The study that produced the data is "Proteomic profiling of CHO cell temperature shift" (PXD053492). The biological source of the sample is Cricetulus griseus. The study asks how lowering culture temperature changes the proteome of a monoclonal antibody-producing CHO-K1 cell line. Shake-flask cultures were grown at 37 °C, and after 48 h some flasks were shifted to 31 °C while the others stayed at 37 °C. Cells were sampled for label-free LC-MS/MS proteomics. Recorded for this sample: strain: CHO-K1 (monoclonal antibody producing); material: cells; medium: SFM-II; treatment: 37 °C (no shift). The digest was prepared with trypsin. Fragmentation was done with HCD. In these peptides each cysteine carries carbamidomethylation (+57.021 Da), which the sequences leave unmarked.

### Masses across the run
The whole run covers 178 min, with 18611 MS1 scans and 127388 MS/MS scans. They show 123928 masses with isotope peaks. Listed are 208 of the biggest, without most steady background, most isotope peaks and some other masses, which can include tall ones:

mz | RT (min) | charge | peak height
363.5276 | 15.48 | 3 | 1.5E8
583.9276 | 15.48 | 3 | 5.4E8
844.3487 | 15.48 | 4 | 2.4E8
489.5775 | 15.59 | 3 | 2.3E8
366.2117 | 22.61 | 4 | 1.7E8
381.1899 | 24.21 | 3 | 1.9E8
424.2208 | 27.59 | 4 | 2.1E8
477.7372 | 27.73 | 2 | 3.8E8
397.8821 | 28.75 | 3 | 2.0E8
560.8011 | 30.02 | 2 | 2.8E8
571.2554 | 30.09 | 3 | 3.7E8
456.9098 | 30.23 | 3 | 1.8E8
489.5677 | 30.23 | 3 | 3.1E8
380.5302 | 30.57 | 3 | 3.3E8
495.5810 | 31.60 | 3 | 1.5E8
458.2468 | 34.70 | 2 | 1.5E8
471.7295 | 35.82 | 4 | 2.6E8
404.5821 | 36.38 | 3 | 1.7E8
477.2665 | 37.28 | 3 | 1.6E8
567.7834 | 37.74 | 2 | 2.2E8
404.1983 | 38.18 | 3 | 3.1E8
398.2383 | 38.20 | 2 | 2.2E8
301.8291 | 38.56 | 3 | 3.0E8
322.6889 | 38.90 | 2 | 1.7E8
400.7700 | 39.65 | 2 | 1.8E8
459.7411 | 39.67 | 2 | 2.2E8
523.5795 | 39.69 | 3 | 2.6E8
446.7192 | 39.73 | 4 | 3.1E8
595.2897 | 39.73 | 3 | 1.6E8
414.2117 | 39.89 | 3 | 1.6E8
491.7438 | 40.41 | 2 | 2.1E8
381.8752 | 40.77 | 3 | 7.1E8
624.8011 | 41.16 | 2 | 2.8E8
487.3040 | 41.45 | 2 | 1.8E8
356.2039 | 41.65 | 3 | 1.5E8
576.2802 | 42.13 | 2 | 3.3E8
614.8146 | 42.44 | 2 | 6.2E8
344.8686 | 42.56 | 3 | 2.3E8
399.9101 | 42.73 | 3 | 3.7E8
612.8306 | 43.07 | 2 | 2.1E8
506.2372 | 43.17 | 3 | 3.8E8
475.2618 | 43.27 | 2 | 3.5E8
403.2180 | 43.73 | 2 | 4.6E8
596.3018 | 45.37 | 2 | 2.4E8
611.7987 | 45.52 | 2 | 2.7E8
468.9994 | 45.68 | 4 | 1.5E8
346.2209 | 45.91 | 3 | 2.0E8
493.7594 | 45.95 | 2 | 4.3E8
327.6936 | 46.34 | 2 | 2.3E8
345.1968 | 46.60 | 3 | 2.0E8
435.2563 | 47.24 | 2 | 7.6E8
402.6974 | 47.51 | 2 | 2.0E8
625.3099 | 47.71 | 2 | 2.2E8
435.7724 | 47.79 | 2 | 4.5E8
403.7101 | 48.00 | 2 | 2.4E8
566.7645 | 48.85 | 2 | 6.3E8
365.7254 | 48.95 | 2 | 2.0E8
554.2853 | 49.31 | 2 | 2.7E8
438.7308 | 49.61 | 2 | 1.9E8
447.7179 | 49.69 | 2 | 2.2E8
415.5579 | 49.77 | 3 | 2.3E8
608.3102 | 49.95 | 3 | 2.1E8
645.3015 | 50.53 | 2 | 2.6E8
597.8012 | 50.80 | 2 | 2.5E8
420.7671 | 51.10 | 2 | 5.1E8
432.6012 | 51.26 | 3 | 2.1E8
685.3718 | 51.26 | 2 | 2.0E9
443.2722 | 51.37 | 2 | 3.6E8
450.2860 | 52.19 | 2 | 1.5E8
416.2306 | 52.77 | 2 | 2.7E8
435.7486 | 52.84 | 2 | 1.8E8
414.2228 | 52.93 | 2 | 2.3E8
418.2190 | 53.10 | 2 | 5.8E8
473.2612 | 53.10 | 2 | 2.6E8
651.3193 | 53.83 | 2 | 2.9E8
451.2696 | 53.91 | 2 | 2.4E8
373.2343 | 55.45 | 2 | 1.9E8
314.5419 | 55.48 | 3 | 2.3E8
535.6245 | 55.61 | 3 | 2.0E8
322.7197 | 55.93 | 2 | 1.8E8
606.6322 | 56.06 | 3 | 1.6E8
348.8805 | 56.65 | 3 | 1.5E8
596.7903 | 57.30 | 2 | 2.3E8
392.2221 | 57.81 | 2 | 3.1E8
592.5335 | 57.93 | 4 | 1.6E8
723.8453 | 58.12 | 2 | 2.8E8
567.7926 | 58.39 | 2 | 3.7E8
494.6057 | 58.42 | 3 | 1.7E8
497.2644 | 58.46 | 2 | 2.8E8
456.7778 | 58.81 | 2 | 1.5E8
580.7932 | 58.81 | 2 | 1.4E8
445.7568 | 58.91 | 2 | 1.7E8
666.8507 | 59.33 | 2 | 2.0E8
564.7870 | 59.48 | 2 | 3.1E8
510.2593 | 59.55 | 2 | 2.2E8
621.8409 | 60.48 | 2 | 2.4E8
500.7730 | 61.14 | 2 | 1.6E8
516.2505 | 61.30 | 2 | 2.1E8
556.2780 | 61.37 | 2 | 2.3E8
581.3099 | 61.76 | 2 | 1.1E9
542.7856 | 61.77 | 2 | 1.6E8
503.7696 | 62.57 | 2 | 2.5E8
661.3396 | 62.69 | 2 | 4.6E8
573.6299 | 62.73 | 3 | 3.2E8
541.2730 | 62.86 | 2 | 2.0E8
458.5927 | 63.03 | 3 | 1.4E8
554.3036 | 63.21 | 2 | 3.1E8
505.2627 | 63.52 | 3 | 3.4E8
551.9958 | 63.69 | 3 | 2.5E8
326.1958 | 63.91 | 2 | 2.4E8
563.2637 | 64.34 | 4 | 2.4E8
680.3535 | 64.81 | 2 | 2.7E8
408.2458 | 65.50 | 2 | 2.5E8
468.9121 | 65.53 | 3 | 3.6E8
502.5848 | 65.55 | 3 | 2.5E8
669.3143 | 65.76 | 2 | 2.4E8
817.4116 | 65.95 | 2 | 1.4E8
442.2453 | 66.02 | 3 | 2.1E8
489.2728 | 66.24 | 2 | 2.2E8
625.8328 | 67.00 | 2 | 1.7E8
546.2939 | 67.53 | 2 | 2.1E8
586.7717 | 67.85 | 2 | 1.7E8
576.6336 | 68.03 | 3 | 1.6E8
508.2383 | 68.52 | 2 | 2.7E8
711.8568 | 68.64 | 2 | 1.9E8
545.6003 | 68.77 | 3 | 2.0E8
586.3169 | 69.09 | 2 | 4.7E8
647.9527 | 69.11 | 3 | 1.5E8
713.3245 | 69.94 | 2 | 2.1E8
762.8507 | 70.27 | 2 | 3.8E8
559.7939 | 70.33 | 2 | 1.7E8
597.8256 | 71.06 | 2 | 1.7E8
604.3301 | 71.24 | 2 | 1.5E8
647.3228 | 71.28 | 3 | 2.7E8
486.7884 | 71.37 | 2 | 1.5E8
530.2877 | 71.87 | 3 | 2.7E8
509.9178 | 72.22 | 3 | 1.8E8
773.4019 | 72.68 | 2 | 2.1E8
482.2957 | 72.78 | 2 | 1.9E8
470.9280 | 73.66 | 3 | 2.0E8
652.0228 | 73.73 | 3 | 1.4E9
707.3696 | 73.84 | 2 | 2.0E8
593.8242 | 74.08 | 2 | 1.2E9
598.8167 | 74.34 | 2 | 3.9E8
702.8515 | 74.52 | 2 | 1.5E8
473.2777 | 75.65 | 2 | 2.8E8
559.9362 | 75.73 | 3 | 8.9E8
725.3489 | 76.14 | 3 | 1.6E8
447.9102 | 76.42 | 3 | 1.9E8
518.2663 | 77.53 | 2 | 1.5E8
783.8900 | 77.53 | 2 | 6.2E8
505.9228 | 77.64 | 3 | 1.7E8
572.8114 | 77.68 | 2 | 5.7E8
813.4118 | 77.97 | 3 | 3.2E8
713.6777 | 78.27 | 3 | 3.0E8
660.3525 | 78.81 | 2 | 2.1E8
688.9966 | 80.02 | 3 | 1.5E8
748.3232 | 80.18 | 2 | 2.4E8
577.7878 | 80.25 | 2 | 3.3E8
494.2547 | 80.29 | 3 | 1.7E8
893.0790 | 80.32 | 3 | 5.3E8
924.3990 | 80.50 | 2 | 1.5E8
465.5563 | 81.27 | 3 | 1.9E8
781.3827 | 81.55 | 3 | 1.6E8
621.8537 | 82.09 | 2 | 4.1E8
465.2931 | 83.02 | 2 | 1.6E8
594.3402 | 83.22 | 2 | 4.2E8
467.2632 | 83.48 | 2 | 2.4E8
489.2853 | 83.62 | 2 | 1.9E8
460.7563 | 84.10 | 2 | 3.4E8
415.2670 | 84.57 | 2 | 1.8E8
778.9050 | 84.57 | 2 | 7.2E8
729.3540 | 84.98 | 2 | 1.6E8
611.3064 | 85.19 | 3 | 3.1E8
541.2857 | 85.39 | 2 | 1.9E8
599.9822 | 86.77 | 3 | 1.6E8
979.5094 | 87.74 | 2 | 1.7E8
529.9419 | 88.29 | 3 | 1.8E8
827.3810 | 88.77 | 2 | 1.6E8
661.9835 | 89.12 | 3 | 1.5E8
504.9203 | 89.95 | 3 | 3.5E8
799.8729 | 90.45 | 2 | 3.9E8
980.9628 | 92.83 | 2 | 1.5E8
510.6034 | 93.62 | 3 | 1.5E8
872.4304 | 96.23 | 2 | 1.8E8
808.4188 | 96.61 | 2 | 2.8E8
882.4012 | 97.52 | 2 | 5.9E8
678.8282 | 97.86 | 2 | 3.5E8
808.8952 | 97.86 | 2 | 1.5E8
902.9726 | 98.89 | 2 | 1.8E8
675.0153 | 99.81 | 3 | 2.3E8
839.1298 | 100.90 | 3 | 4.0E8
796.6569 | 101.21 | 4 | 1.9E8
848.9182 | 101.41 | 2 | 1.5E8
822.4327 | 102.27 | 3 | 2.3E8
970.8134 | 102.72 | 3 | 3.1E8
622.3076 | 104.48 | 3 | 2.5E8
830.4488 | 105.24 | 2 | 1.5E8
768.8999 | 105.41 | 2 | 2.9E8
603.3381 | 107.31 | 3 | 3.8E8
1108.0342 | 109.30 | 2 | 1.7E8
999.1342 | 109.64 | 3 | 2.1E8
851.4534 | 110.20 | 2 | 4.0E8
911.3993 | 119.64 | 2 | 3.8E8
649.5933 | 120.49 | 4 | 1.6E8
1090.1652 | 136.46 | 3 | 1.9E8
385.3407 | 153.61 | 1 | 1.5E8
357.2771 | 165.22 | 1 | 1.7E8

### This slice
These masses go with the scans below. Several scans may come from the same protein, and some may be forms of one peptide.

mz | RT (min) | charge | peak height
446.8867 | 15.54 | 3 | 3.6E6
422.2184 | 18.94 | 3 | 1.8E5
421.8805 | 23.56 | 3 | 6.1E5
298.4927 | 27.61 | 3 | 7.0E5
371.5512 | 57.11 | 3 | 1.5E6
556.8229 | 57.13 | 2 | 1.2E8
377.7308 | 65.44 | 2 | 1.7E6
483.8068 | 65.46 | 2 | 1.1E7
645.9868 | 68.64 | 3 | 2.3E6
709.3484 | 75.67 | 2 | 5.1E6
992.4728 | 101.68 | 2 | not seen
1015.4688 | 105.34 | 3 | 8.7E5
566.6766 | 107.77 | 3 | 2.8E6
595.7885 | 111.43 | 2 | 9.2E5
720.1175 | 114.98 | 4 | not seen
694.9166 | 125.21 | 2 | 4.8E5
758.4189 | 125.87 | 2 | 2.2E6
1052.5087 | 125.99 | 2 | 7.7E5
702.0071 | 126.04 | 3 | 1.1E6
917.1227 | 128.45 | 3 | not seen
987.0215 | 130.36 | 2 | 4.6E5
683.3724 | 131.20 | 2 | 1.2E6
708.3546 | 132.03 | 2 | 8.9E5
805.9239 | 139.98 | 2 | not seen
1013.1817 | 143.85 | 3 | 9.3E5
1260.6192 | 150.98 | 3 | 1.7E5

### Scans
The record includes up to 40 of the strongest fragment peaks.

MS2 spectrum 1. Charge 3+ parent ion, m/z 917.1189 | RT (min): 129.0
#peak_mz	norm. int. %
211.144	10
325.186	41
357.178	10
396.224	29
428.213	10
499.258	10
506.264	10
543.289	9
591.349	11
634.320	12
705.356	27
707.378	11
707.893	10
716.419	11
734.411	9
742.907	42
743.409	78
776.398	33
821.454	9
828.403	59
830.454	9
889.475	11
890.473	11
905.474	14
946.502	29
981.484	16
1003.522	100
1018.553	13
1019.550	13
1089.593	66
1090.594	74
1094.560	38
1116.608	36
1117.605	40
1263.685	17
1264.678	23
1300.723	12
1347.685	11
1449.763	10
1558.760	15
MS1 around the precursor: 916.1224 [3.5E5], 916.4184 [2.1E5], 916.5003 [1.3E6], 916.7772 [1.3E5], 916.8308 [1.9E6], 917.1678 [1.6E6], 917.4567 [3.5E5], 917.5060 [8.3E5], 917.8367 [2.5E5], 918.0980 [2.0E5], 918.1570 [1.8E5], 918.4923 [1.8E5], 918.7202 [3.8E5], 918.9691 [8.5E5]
Call: AGLDITHICLPPDSGEDEIVDEILK
Est. probability: 90%
From: Monofunctional C1-tetrahydrofolate synthase, mitochondrial (Mthfd1l, G3GU10)
Peak assignments: y15++ at 828.403; b10 at 1094.560; b9 at 981.484; y14 at 1558.760; y6 at 716.419; b4 at 357.178; b8 at 821.454
Probable second peptide in the scan: KLSYVAAGDLAPINAFIGGLAAQEVMK/3 at m/z 916.50, with y4 at 506.264; b5 at 591.349; y5 at 634.320; y6 at 705.356; y7 at 776.398; b9 at 905.474; y9 at 946.502; y10 at 1003.522; b10 at 1018.553; b11 at 1089.593; y11 at 1116.608; y12 at 1263.685

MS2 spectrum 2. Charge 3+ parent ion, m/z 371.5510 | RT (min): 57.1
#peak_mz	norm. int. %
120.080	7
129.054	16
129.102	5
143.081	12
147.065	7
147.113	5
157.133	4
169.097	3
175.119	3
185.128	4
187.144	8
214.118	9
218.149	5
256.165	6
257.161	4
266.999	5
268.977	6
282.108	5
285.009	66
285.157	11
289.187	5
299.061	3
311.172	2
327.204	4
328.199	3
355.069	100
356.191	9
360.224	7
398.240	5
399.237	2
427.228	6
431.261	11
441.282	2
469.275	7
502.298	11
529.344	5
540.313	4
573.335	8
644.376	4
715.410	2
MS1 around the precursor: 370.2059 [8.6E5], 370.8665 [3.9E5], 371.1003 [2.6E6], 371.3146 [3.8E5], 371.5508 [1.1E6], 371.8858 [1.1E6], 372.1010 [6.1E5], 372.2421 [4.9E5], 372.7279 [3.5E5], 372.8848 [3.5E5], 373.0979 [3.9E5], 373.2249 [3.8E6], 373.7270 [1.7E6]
Call: AAIAAAAAAAAAAK
Est. probability: 99%
From: Large ribosomal subunit protein eL14 (Rpl14, A0A8C2L675)
Peak assignments: b2 at 143.081; y5 at 431.261; y6 at 502.298; AAAA internal at 285.157; AAA internal at 214.118; y7 at 573.335; y4 at 360.224; b6 at 469.275; b3 at 256.165; y2 at 218.149; y1 at 147.113; b5 at 398.240; y1-H2O at 129.102; y3 at 289.187; b7 at 540.313; b4 at 327.204; y8 at 644.376; y9 at 715.410; a6 at 441.282

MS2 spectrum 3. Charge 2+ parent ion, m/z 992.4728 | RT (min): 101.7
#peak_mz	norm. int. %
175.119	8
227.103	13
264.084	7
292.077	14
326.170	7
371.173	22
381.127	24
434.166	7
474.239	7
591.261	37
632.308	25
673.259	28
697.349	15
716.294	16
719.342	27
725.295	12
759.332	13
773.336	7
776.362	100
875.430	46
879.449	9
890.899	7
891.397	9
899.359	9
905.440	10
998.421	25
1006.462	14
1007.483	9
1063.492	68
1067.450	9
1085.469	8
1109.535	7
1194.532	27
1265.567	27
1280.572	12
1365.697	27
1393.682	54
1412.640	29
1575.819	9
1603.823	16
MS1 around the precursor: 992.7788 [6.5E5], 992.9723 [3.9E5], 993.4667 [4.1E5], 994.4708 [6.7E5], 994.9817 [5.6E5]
Call: IDRYTQQGFGNLPICMA
Est. probability: 85%
From: Monofunctional C1-tetrahydrofolate synthase, mitochondrial (Mthfd1l, G3GU10)
Peak assignments: b12 at 1393.682; y5 at 591.261; a12 at 1365.697; b5-NH3 at 632.308; y3 at 381.127; PIC internal at 371.173; b14 at 1603.823; b12++ at 697.349; b7 at 905.440; a14 at 1575.819; b9 at 1109.535

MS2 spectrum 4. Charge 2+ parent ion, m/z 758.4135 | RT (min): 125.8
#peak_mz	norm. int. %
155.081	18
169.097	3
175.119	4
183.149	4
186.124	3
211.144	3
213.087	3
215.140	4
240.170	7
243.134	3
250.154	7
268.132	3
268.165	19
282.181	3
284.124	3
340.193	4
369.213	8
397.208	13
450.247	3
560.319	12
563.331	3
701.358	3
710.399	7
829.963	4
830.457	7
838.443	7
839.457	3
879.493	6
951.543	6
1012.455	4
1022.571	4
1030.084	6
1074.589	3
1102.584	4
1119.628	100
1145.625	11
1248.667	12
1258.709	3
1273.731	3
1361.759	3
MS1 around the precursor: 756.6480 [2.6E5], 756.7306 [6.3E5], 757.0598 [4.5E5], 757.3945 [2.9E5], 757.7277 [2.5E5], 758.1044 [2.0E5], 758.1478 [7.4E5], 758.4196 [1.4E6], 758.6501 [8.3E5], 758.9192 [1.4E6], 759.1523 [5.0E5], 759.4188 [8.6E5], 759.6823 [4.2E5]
Call: GPLEPALQFLFQR
Est. probability: 99%
From: Monofunctional C1-tetrahydrofolate synthase, mitochondrial (Mthfd1l, G3GU10)
Peak assignments: y9 at 1119.628; b3 at 268.165; b2 at 155.081; b4 at 397.208; y10 at 1248.667; y9++ at 560.319; a4 at 369.213; a3 at 240.170; b3-H2O at 250.154; y5 at 710.399; y7 at 951.543; y1 at 175.119; y8 at 1022.571; PL-CO internal at 183.149; LE-CO internal at 215.140; PA internal at 169.097; y3 at 450.247; PAL internal at 282.181; PL internal at 211.144; y4 at 563.331; y11 at 1361.759; LE internal at 243.134

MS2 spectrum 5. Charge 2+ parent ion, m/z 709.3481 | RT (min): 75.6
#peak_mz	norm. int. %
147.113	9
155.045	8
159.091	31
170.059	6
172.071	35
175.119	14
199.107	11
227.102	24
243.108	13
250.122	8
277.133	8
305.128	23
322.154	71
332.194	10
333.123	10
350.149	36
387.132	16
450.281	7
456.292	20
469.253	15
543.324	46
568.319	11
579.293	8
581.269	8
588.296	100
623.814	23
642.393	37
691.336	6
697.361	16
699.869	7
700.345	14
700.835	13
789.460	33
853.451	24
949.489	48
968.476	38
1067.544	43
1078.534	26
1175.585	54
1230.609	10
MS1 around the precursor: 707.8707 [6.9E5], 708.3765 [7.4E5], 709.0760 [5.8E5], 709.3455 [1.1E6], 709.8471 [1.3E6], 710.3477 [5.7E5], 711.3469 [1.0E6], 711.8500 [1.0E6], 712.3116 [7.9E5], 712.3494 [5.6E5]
Call: GNAPECFVSPLAR
Est. probability: 99%
From: Monofunctional C1-tetrahydrofolate synthase, mitochondrial (Mthfd1l, G3GU10)
Peak assignments: y10++ at 588.296; b4-H2O at 322.154; y10 at 1175.585; y8 at 949.489; y5 at 543.324; y6 at 642.393; b2 at 172.071; y7 at 789.460; y9 at 1078.534; PE internal at 227.102; y11++ at 623.814; y4 at 456.292; PEC internal at 387.132; prec-H2O++ at 700.345; y1 at 175.119; prec-NH3++ at 700.835; b3 at 243.108; PE-CO internal at 199.107; b2-NH3 at 155.045; y10-H2O++ at 579.293

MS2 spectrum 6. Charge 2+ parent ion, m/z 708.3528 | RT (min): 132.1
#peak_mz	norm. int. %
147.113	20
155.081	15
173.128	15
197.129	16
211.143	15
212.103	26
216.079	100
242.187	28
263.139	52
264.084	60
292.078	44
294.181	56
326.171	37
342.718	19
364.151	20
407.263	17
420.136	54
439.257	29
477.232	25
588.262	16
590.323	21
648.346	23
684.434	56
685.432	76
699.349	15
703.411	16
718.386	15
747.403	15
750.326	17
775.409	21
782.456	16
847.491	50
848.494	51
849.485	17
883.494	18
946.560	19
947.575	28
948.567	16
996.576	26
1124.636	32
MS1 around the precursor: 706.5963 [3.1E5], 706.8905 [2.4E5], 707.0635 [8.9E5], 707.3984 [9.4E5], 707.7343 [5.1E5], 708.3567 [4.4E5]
Call: CMQLTDFILKF
Est. probability: 99%
From: Large ribosomal subunit protein eL14 (Rpl14, A0A8C2L675)
Peak assignments: a2 at 264.084; y2 at 294.181; b3 at 420.136; b2 at 292.078; y9 at 1124.636; y8 at 996.576; LTDF internal at 477.232; TDF internal at 364.151; y7 at 883.494; y3 at 407.263; prec-H2O++ at 699.349

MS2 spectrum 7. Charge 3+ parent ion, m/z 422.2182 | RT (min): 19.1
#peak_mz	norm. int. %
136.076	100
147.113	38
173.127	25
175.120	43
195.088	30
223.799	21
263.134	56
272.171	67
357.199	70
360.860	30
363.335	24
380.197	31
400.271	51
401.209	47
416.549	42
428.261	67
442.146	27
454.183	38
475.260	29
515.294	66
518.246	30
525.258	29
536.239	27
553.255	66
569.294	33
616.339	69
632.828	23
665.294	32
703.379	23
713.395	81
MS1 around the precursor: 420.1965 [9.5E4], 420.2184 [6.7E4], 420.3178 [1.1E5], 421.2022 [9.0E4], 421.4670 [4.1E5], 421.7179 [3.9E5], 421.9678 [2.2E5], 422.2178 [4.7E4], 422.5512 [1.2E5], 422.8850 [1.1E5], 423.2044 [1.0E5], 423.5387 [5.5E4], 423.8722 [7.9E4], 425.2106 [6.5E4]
Call: no reliable match

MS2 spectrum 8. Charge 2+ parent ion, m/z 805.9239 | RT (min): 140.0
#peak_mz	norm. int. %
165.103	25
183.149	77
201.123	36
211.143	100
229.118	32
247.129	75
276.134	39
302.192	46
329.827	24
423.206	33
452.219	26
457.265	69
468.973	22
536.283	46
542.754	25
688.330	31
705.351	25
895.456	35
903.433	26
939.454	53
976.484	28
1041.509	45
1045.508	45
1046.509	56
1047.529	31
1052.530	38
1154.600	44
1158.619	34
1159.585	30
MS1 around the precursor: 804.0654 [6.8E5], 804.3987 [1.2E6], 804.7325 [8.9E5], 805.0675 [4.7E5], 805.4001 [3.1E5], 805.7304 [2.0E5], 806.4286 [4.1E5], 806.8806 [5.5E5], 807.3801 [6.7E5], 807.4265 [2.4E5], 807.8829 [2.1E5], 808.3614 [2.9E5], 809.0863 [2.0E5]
Call: FQFLYDVQLPIVE
Est. probability: 99%
From: Monofunctional C1-tetrahydrofolate synthase, mitochondrial (Mthfd1l, G3GU10)
Peak assignments: y2 at 247.129; y4 at 457.265; b4 at 536.283; b8 at 1041.509; b9 at 1154.600; b2 at 276.134; b3 at 423.206; y2-H2O at 229.118

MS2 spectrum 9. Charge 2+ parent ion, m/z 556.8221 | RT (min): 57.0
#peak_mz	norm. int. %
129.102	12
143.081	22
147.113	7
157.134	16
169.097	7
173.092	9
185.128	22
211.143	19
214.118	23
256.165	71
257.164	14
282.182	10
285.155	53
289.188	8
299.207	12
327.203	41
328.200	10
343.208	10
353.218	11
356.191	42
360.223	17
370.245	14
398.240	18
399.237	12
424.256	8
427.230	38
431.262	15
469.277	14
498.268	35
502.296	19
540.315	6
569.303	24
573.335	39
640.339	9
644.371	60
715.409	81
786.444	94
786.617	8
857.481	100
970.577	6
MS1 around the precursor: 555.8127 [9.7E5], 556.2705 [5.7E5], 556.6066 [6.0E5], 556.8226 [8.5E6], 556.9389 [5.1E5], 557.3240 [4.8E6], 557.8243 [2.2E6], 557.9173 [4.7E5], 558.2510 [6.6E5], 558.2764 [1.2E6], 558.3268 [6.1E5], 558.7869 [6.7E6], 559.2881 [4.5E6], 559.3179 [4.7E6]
Same neutral mass as scan 2, at another charge and at about the same time. The peaks in common include scan 2's y1, y3, y4, y5, y6, y7, y8 and y9.
Call: AAIAAAAAAAAAAK
Est. probability: 99%
From: Large ribosomal subunit protein eL14 (Rpl14, A0A8C2L675)
Peak assignments: y11 at 857.481; y10 at 786.444; y9 at 715.409; b3 at 256.165; y8 at 644.371; AAAA internal at 285.155; b4 at 327.203; y7 at 573.335; AAA internal at 214.118; b2 at 143.081; AI internal at 185.128; y6 at 502.296; b5 at 398.240; y4 at 360.223; AI-CO internal at 157.134; y5 at 431.262; a5 at 370.245; b6 at 469.277; a4 at 299.207; y1-H2O at 129.102; y3 at 289.188; y1 at 147.113; b7 at 540.315; y12 at 970.577

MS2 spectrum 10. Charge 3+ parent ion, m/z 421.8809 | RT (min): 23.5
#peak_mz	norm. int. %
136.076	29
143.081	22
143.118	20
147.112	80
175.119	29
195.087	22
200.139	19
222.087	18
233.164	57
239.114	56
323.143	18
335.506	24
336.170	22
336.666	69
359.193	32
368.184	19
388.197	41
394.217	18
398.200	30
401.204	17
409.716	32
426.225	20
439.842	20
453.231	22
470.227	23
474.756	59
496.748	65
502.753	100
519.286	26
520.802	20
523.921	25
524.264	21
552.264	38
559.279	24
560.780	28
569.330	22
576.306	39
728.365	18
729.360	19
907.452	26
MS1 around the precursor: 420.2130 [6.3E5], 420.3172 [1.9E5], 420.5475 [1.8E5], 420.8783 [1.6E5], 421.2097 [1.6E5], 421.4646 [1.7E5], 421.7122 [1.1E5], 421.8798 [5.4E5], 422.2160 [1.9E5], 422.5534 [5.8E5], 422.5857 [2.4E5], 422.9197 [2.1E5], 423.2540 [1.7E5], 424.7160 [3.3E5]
Call: THLSLSHEPDK
Est. probability: 90%
From: Monofunctional C1-tetrahydrofolate synthase, mitochondrial (Mthfd1l, G3GU10)
Peak assignments: y1 at 147.112; b2 at 239.114; y10+++ at 388.197; y3 at 359.193; y4-H2O at 470.227; b8++ at 453.231

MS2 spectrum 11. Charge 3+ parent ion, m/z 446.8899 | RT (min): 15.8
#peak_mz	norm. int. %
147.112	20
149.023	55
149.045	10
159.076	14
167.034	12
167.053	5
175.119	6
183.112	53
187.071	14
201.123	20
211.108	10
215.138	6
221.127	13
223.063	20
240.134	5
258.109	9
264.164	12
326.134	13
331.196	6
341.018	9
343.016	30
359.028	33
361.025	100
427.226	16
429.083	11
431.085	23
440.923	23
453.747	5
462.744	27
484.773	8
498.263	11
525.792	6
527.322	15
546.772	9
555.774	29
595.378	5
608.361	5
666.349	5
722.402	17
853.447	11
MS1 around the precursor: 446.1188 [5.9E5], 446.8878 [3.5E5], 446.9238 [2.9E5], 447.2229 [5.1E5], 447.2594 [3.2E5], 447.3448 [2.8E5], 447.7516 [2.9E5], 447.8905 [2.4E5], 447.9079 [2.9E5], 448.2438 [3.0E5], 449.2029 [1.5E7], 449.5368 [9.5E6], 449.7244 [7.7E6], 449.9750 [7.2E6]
Call: EVDAAMNARPHK
Est. probability: 99%
From: Heterogeneous nuclear ribonucleoprotein A1 (Hnrnpa1, A0A8C2M0H3)
Peak assignments: y10++ at 555.774; y8++ at 462.744; y1 at 147.112; a2 at 201.123; y6 at 722.402; y7++ at 427.226; b3-H2O at 326.134; y9++ at 498.263; y7 at 853.447; b2-H2O at 211.108; y10-H2O++ at 546.772; DAA internal at 258.109; y5 at 608.361

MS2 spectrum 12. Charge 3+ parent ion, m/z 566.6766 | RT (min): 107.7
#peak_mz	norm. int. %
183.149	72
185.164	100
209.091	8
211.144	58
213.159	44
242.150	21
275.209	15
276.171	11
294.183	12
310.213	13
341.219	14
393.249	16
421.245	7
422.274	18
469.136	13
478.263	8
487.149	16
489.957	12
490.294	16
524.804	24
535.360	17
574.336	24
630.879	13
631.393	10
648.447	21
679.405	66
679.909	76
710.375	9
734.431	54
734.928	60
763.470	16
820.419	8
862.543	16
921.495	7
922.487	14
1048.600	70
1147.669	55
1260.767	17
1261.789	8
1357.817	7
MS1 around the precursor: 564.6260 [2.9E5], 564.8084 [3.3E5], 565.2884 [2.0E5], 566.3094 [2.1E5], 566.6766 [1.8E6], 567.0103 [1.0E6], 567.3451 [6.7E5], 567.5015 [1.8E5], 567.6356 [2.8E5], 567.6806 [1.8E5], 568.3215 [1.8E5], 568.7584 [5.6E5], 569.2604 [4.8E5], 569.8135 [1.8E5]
Call: VLQPLVGEVDILFKK
Est. probability: 99%
From: CD166 antigen (Alcam, G3HRF8)
Peak assignments: a2 at 185.164; y12++ 13C at 679.909; PL-CO internal at 183.149; y9 at 1048.600; y12++ at 679.405; y13-NH3++ at 734.928; PL internal at 211.144; y10 at 1147.669; y13-H2O++ at 734.431; b2 at 213.159; y10++ at 574.336; y9++ at 524.804; LQ internal at 242.150; y5 at 648.447; y3 at 422.274; y11 at 1260.767; y4 at 535.360; y7 at 862.543; y6 at 763.470; y2 at 275.209; b3 at 341.219; y11++ at 630.879; PLV internal at 310.213; FK internal at 276.171; y12 at 1357.817; b4-NH3 at 421.245

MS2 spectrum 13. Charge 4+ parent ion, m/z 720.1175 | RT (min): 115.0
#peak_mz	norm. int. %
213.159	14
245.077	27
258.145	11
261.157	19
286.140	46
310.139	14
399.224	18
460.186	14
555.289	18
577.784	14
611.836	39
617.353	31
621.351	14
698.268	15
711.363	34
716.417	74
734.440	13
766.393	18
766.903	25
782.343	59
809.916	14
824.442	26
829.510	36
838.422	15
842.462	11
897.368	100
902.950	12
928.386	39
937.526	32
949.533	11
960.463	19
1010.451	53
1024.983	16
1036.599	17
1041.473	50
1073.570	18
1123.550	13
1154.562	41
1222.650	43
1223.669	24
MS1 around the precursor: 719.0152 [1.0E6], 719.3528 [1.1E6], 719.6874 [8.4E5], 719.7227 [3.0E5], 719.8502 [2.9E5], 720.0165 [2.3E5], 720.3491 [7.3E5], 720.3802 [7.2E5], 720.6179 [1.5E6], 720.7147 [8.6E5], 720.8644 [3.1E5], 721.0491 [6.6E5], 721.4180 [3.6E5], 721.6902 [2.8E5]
Call: KAGLDITHICLPPDSGEDEIVDEILK
Est. probability: 90%
From: Monofunctional C1-tetrahydrofolate synthase, mitochondrial (Mthfd1l, G3GU10)
Peak assignments: y6 at 716.417; GLD internal at 286.140; b11 at 1222.650; b11++ at 611.836; y7 at 829.510; y5 at 617.353; b18++ at 960.463; GLDI internal at 399.224; b14++ at 766.393; y9 at 1073.570; b10++ at 555.289; b19++ at 1024.983; b16++ at 838.422; PPD internal at 310.139; b15++ at 809.916; b17++ at 902.950; b9 at 949.533
Probable second peptide in the scan: LVPLLNTGDIIIDGGNSEYR/3 at m/z 720.38, with b2 at 213.159; y7 at 782.343; y8 at 897.368; y9 at 1010.451; b10 at 1036.599

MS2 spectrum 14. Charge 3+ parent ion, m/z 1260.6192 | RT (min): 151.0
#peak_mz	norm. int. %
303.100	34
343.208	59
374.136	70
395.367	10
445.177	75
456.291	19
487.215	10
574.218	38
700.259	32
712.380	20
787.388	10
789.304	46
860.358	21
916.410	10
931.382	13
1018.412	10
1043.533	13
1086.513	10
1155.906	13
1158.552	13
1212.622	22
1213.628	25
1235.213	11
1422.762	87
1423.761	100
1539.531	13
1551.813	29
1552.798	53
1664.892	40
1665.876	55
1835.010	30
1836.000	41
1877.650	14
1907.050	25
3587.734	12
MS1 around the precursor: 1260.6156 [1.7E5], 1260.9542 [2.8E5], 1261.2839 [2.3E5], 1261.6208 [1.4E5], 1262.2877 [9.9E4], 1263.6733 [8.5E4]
Call: (ac)-MEAAESGAAASSEEVLAEVAGILEPIGLQEEAELPAR
Est. probability: 90%
From: ZW10 interactor (Zwint, G3H4L6)
Peak assignments: y13 13C at 1423.761; y13 at 1422.762; b4 at 445.177; b3 at 374.136; y3 at 343.208; b8 at 789.304; y17 13C at 1836.000; y15 at 1664.892; b5 at 574.218; b2 at 303.100; b7-H2O at 700.259; y17 at 1835.010; y14 at 1551.813; y11 13C at 1213.628; y11 at 1212.622; b9 at 860.358; y4 at 456.291; b10 at 931.382; b36-H2O at 3587.734; b11 at 1018.412

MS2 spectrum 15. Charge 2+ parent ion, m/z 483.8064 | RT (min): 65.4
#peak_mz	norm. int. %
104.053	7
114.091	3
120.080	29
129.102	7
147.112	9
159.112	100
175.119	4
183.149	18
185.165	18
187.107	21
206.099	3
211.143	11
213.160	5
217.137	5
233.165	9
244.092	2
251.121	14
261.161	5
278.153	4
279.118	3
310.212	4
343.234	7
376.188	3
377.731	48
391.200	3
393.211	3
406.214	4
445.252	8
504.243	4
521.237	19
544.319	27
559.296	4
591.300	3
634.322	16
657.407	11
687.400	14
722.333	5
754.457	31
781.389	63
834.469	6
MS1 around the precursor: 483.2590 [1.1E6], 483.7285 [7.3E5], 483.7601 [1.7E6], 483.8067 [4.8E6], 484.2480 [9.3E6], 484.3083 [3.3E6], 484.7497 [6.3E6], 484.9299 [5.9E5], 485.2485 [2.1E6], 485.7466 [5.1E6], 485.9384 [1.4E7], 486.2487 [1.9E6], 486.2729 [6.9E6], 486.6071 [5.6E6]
Call: LVPLVNGVR
Est. probability: 99%
From: Monofunctional C1-tetrahydrofolate synthase, mitochondrial (Mthfd1l, G3GU10)
Peak assignments: y7++ at 377.731; y7 at 754.457; y5 at 544.319; a2 at 185.165; y6 at 657.407; y4 at 445.252; b2 at 213.160; b3 at 310.212; y1 at 175.119
Probable second peptide in the scan: SVFLDQMK/2 at m/z 484.25, with y1 at 147.112; b2 at 187.107; y2 at 278.153; y3 at 406.214; y4 at 521.237; y5 at 634.322; y6 at 781.389

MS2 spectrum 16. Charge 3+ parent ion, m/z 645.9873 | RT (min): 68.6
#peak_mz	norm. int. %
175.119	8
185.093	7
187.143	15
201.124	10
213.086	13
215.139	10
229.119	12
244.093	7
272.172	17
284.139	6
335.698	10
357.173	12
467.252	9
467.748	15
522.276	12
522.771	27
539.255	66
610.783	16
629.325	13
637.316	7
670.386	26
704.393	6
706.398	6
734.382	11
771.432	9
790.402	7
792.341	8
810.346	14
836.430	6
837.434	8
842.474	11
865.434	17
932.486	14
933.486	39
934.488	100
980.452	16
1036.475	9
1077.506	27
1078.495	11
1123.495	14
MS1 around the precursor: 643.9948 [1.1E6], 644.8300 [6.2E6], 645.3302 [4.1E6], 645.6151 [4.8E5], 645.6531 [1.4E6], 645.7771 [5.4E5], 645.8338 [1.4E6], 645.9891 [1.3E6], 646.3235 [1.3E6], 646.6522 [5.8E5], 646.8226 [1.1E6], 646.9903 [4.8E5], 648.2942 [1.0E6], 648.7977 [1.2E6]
Call: KGSMTMSSPWATPQLQGK at M+1
Est. probability: 60%
From: Monofunctional C1-tetrahydrofolate synthase, mitochondrial (Mthfd1l, G3GU10), if the peptide is right
Peak assignments: y6 at 670.386; b8 at 810.346; y8 at 842.474; y6++ at 335.698; y7 at 771.432; b8-H2O at 792.341

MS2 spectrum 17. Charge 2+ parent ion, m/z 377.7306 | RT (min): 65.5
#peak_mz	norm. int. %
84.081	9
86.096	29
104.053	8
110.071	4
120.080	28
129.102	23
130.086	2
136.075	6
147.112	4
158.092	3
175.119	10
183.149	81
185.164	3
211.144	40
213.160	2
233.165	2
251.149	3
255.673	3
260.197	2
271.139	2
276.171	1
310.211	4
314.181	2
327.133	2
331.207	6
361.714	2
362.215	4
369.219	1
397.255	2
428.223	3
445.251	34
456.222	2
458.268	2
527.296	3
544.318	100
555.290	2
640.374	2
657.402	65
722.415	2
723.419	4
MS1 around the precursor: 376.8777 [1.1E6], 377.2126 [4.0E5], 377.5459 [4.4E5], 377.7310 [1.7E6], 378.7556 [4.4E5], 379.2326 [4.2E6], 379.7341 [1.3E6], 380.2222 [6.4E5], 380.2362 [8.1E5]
Relative to scan 15, this peptide measures about 212.15 Da lighter. The two peak together, so the shorter may have broken off the longer in the ion source. Shared peaks include scan 15's y1, y4, y5 and y6.
Call: PLVNGVR
Est. probability: 99%
From: Monofunctional C1-tetrahydrofolate synthase, mitochondrial (Mthfd1l, G3GU10)
Peak assignments: y5 at 544.318; a2 at 183.149; y6 at 657.402; b2 at 211.144; y4 at 445.251; imm L/I at 86.096; y1 at 175.119; y3 at 331.207; b3 at 310.211; y5-NH3 at 527.296; y4-NH3 at 428.223; y1-NH3 at 158.092; LV-CO internal at 185.164; y6-NH3 at 640.374; y3-NH3 at 314.181; VNG internal at 271.139; LV internal at 213.160; prec-NH3++ at 369.219

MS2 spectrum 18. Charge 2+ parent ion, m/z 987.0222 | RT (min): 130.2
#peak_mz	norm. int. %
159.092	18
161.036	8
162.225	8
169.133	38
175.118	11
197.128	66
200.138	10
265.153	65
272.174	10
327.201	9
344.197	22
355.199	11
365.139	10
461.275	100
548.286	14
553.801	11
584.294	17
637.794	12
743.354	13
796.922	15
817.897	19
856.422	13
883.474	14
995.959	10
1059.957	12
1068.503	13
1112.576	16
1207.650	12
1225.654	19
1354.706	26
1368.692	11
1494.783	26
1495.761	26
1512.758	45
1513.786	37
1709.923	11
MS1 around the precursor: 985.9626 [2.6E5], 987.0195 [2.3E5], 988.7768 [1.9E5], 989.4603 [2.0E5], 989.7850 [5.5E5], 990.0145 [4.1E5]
Call: DAIKPNLMQTLEGTPVFV
Est. probability: 90%
From: Monofunctional C1-tetrahydrofolate synthase, mitochondrial (Mthfd1l, G3GU10)
Peak assignments: y4 at 461.275; PV internal at 197.128; y2 at 265.153; b14 at 1512.758; PV-CO internal at 169.133; b12 at 1354.706; b14-NH3 at 1495.761; b14-H2O at 1494.783; PVF internal at 344.197; b11 at 1225.654; b10 at 1112.576; b8 at 883.474; b10-NH3++ at 548.286; b11-H2O at 1207.650; GTPV internal at 355.199

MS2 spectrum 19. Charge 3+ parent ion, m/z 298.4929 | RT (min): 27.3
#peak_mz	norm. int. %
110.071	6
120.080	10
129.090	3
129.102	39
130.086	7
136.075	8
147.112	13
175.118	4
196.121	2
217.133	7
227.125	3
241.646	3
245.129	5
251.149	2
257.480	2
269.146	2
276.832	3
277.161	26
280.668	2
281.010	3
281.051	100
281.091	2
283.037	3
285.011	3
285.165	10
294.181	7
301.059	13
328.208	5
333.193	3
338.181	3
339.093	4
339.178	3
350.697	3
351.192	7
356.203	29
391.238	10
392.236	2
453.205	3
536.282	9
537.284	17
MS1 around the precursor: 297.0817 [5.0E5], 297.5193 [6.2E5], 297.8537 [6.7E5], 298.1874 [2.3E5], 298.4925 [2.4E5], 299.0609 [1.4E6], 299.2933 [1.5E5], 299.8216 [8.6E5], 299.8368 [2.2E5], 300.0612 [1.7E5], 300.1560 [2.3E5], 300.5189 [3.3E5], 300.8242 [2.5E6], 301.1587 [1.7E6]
Call: RQAM(ox)PFK
Est. probability: 99%
From: Large ribosomal subunit protein eL14 (Rpl14, A0A8C2L675)
Peak assignments: y1-H2O at 129.102; b3 at 356.203; prec-CH4SO+++ at 277.161; y1 at 147.112; y3 at 391.238; imm F at 120.080; b2 at 285.165; y2 at 294.181; y1-NH3 at 130.086; a3 at 328.208; b3-NH3 at 339.178; y3++ at 196.121

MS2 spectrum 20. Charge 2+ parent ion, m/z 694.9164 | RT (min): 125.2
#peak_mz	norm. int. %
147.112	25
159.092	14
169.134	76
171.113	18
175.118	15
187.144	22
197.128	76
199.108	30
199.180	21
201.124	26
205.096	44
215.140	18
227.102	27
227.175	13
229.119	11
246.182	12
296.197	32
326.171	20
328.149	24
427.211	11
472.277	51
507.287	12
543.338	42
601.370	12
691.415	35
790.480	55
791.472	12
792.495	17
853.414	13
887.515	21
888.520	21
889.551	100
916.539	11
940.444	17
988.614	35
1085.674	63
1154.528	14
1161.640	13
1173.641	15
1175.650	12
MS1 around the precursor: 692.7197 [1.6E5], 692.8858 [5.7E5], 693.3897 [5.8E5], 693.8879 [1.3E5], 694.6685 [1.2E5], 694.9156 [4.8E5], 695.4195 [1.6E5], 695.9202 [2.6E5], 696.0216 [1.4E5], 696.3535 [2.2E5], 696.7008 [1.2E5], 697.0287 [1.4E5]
Call: FGVPVVVALNVFK
Est. probability: 99%
From: Monofunctional C1-tetrahydrofolate synthase, mitochondrial (Mthfd1l, G3GU10)
Peak assignments: y8 at 889.551; y10 at 1085.674; y7 at 790.480; b2 at 205.096; y10++ at 543.338; y6 at 691.415; y9 at 988.614; VPV internal at 296.197; y1 at 147.112; y4 at 507.287

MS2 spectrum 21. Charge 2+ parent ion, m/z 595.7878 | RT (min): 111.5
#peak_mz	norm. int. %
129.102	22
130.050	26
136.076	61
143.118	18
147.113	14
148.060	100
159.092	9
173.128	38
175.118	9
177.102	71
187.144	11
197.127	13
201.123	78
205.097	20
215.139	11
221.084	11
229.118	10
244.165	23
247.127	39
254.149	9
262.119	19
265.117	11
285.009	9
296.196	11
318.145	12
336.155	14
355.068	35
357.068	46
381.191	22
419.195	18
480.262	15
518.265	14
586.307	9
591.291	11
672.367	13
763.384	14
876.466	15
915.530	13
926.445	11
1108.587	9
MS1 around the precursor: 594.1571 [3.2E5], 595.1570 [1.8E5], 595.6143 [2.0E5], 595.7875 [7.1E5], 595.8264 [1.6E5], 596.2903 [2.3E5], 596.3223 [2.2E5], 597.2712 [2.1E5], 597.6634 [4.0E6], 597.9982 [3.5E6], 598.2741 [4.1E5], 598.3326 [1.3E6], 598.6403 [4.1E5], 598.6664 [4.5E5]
Call: GFGFVTYATVE
Est. probability: 75%
From: Heterogeneous nuclear ribonucleoprotein A1 (Hnrnpa1, A0A8C2M0H3), if the peptide is right
Peak assignments: y1 at 148.060; VT internal at 201.123; a2 at 177.102; imm Y at 136.076; y2 at 247.127; VT-CO internal at 173.128; y1-H2O at 130.050; b2 at 205.097; b3 at 262.119; TYA internal at 336.155; TYA-H2O internal at 318.145; TY internal at 265.117; b9-H2O at 926.445; b6-H2O at 591.291; y2-H2O at 229.118

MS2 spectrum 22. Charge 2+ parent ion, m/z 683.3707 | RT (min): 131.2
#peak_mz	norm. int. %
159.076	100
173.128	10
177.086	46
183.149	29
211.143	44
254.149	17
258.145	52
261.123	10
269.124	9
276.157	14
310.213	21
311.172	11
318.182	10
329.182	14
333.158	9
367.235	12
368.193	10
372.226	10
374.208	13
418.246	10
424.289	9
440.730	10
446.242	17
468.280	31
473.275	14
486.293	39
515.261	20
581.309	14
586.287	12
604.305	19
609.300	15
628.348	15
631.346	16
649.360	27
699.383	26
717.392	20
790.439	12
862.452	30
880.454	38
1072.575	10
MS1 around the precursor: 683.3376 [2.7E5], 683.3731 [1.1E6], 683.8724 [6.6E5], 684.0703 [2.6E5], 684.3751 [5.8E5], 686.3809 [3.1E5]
Call: ASIGAGFIYPLVGT
Est. probability: 99%
From: Monofunctional C1-tetrahydrofolate synthase, mitochondrial (Mthfd1l, G3GU10)
Peak assignments: b2 at 159.076; y3-H2O at 258.145; y2 at 177.086; PL internal at 211.143; y5 at 486.293; b9 at 880.454; y5-H2O at 468.280; b9-H2O at 862.452; PL-CO internal at 183.149; y6 at 649.360; b8-H2O at 699.383; PLV internal at 310.213; b8 at 717.392; b7 at 604.305; b3-H2O at 254.149; y6-H2O at 631.346; YPLV internal at 473.275; y3 at 276.157; b4 at 329.182; IYP internal at 374.208; PLVG internal at 367.235; b4-H2O at 311.172; b11-H2O at 1072.575; GFI internal at 318.182; YP internal at 261.123; GAGF internal at 333.158

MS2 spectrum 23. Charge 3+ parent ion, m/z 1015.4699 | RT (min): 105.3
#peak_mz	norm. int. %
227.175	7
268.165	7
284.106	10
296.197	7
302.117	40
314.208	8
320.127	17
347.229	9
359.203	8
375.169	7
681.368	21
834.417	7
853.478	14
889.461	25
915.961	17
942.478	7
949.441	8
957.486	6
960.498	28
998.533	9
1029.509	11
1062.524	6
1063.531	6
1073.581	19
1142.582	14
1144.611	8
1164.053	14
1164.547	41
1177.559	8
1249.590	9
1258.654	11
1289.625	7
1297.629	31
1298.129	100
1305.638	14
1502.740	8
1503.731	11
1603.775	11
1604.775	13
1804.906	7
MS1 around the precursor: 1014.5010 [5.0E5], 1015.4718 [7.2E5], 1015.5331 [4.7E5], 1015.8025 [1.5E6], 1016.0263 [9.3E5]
Call: MSTMPGLPTRPCFYDIDLDTETEQVK
Est. probability: 90%
From: Monofunctional C1-tetrahydrofolate synthase, mitochondrial (Mthfd1l, G3GU10)
Peak assignments: b3-H2O at 302.117; y22++ at 1297.629; b3 at 320.127; y19++ at 1164.053; y10 at 1177.559; y8 at 949.441; PGL internal at 268.165; y7 at 834.417; y9 13C at 1063.531; y9 at 1062.524

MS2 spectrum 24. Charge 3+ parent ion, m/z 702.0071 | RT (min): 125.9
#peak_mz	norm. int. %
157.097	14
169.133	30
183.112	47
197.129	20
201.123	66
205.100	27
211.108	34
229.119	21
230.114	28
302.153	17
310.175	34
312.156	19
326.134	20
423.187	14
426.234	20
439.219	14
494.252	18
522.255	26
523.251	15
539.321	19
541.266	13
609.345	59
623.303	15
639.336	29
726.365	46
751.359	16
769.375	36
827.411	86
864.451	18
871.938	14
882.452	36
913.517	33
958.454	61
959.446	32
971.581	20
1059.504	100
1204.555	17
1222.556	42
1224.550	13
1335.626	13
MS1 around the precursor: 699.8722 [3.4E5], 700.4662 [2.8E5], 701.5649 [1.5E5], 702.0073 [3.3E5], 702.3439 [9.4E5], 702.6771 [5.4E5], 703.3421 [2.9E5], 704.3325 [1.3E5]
Call: EVDPVTQLYTMTSSLEYK
Est. probability: 99%
From: CD166 antigen (Alcam, G3HRF8)
Peak assignments: y9 at 1059.504; y7 at 827.411; a2 at 201.123; y8 at 958.454; y6 at 726.365; y10 at 1222.556; b7 at 769.375; b8 at 882.452; y2 at 310.175; b2-H2O at 211.108; PV-CO internal at 169.133; y5 at 639.336; TQ internal at 230.114; b5-H2O at 522.255; b2 at 229.119; PVTQ internal at 426.234; PV internal at 197.129; b3-H2O at 326.134; PVTQL internal at 539.321; VDP internal at 312.156; b8-H2O at 864.451; y10-H2O at 1204.555; b7-H2O at 751.359; b6-H2O at 623.303; y3 at 439.219; b4-H2O at 423.187; y15-H2O++ at 871.938; y11 at 1335.626

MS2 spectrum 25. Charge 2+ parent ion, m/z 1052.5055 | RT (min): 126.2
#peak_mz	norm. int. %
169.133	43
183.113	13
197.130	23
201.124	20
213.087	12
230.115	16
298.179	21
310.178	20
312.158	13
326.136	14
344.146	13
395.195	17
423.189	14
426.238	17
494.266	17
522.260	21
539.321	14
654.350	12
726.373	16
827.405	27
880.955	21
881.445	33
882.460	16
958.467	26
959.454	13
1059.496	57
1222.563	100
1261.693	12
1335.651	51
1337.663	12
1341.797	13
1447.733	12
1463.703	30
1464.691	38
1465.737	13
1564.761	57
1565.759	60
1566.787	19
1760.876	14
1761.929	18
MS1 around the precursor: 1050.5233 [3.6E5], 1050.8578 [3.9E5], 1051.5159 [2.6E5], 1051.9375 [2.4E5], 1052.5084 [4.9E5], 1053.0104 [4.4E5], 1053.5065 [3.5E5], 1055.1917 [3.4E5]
The same neutral mass as scan 24, in a different charge state and at about the same time. Recurring here: that scan's b8, y2, y6, y7, y8, y9, y10 and y11.
Call: EVDPVTQLYTMTSSLEYK
Est. probability: 99%
From: CD166 antigen (Alcam, G3HRF8)
Peak assignments: y10 at 1222.563; y13 13C at 1565.759; y9 at 1059.496; y13 at 1564.761; y11 at 1335.651; PV-CO internal at 169.133; y12 at 1463.703; y7 at 827.405; y8 at 958.467; PV internal at 197.130; PVT internal at 298.179; b5-H2O at 522.260; y15++ at 880.955; a2 at 201.124; y2 at 310.178; PVTQ internal at 426.238; b8 at 882.460; TQ internal at 230.115; y6 at 726.373; b3-H2O at 326.136; b4-H2O at 423.189; PVTQL internal at 539.321; y15 at 1760.876; VDP internal at 312.158; b3 at 344.146; DP internal at 213.087

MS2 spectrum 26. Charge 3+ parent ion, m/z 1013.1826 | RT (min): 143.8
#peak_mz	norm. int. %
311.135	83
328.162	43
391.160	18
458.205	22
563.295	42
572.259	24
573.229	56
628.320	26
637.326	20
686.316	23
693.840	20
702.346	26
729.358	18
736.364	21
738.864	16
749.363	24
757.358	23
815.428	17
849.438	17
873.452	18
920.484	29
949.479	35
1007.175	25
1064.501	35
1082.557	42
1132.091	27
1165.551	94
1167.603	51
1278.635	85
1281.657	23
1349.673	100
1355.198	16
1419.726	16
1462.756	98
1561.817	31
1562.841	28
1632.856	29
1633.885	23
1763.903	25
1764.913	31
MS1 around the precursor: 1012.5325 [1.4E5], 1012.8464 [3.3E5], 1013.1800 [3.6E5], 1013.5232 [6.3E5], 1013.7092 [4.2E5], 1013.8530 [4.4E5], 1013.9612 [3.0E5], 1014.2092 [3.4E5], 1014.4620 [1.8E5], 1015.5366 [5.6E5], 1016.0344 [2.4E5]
Call: QAQFDIAVASEIMAVLALTDSLADMKER at M+1
Est. probability: 99%
From: Monofunctional C1-tetrahydrofolate synthase, mitochondrial (Mthfd1l, G3GU10)
Peak assignments: y12 at 1349.673; y13 at 1462.756; y10 at 1165.551; y11 at 1278.635; b3-NH3 at 311.135; b5-NH3 at 573.229; y22++ at 1167.603; b3 at 328.162; y4 at 563.295; y20++ at 1082.557; y8 at 949.479; y9 at 1064.501; y16 13C at 1764.913; y14 at 1561.817; y15 at 1632.856; y21++ at 1132.091; y16 at 1763.903; prec-NH3+++ at 1007.175; y6 at 749.363; y24++ at 1281.657; b7-NH3 at 757.358; b6-NH3 at 686.316; b4-NH3 at 458.205; b8 at 873.452; QFD internal at 391.160; y25++ at 1355.198

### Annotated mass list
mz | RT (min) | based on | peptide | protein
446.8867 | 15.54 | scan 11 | EVDAAMNARPHK | Hnrnpa1
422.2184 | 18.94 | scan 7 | unlabelled | -
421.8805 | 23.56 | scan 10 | THLSLSHEPDK | Mthfd1l
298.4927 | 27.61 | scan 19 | RQAM(ox)PFK | Rpl14
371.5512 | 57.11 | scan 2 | AAIAAAAAAAAAAK | Rpl14
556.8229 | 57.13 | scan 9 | AAIAAAAAAAAAAK | Rpl14
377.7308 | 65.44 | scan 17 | PLVNGVR | Mthfd1l
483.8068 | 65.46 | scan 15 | LVPLVNGVR | Mthfd1l
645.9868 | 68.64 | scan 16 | KGSMTMSSPWATPQLQGK at M+1 (uncertain) | Mthfd1l, if the peptide is right
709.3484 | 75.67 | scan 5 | GNAPECFVSPLAR | Mthfd1l
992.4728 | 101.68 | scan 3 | IDRYTQQGFGNLPICMA | Mthfd1l
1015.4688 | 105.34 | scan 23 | MSTMPGLPTRPCFYDIDLDTETEQVK | Mthfd1l
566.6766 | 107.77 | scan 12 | VLQPLVGEVDILFKK | Alcam
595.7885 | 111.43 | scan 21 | GFGFVTYATVE (uncertain) | Hnrnpa1, if the peptide is right
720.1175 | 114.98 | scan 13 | KAGLDITHICLPPDSGEDEIVDEILK | Mthfd1l
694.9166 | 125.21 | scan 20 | FGVPVVVALNVFK | Mthfd1l
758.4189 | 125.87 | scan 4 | GPLEPALQFLFQR | Mthfd1l
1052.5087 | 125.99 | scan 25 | EVDPVTQLYTMTSSLEYK | Alcam
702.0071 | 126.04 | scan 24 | EVDPVTQLYTMTSSLEYK | Alcam
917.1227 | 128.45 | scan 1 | AGLDITHICLPPDSGEDEIVDEILK | Mthfd1l
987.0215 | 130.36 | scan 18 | DAIKPNLMQTLEGTPVFV | Mthfd1l
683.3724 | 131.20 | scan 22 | ASIGAGFIYPLVGT | Mthfd1l
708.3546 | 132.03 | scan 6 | CMQLTDFILKF | Rpl14
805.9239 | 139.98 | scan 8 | FQFLYDVQLPIVE | Mthfd1l
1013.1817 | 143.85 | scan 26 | QAQFDIAVASEIMAVLALTDSLADMKER at M+1 | Mthfd1l
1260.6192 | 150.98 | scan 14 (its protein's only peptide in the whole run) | (ac)-MEAAESGAAASSEEVLAEVAGILEPIGLQEEAELPAR | Zwint (rests on one peptide)

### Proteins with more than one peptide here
- Scans 1, 3, 4, 5, 8, 10, 13, 15, 17, 18, 20, 22, 23 and 26: 14 peptides of Monofunctional C1-tetrahydrofolate synthase, mitochondrial (Mthfd1l, G3GU10). These scans cover residues 118-143, 190-202, 227-239, 519-527, 598-625, 657-674, 788-800, 852-864, 889-905, 907-917 and 933-972 of its 975 residues. Scan 16 may belong here too.
- Scans 2, 6, 9 and 19: 3 peptides of Large ribosomal subunit protein eL14 (Rpl14, A0A8C2L675). These scans cover residues 47-64 and 148-161 of its 213 residues.
- Scans 12, 24 and 25: 2 peptides of CD166 antigen (Alcam, G3HRF8). These scans cover residues 176-208 of its 583 residues.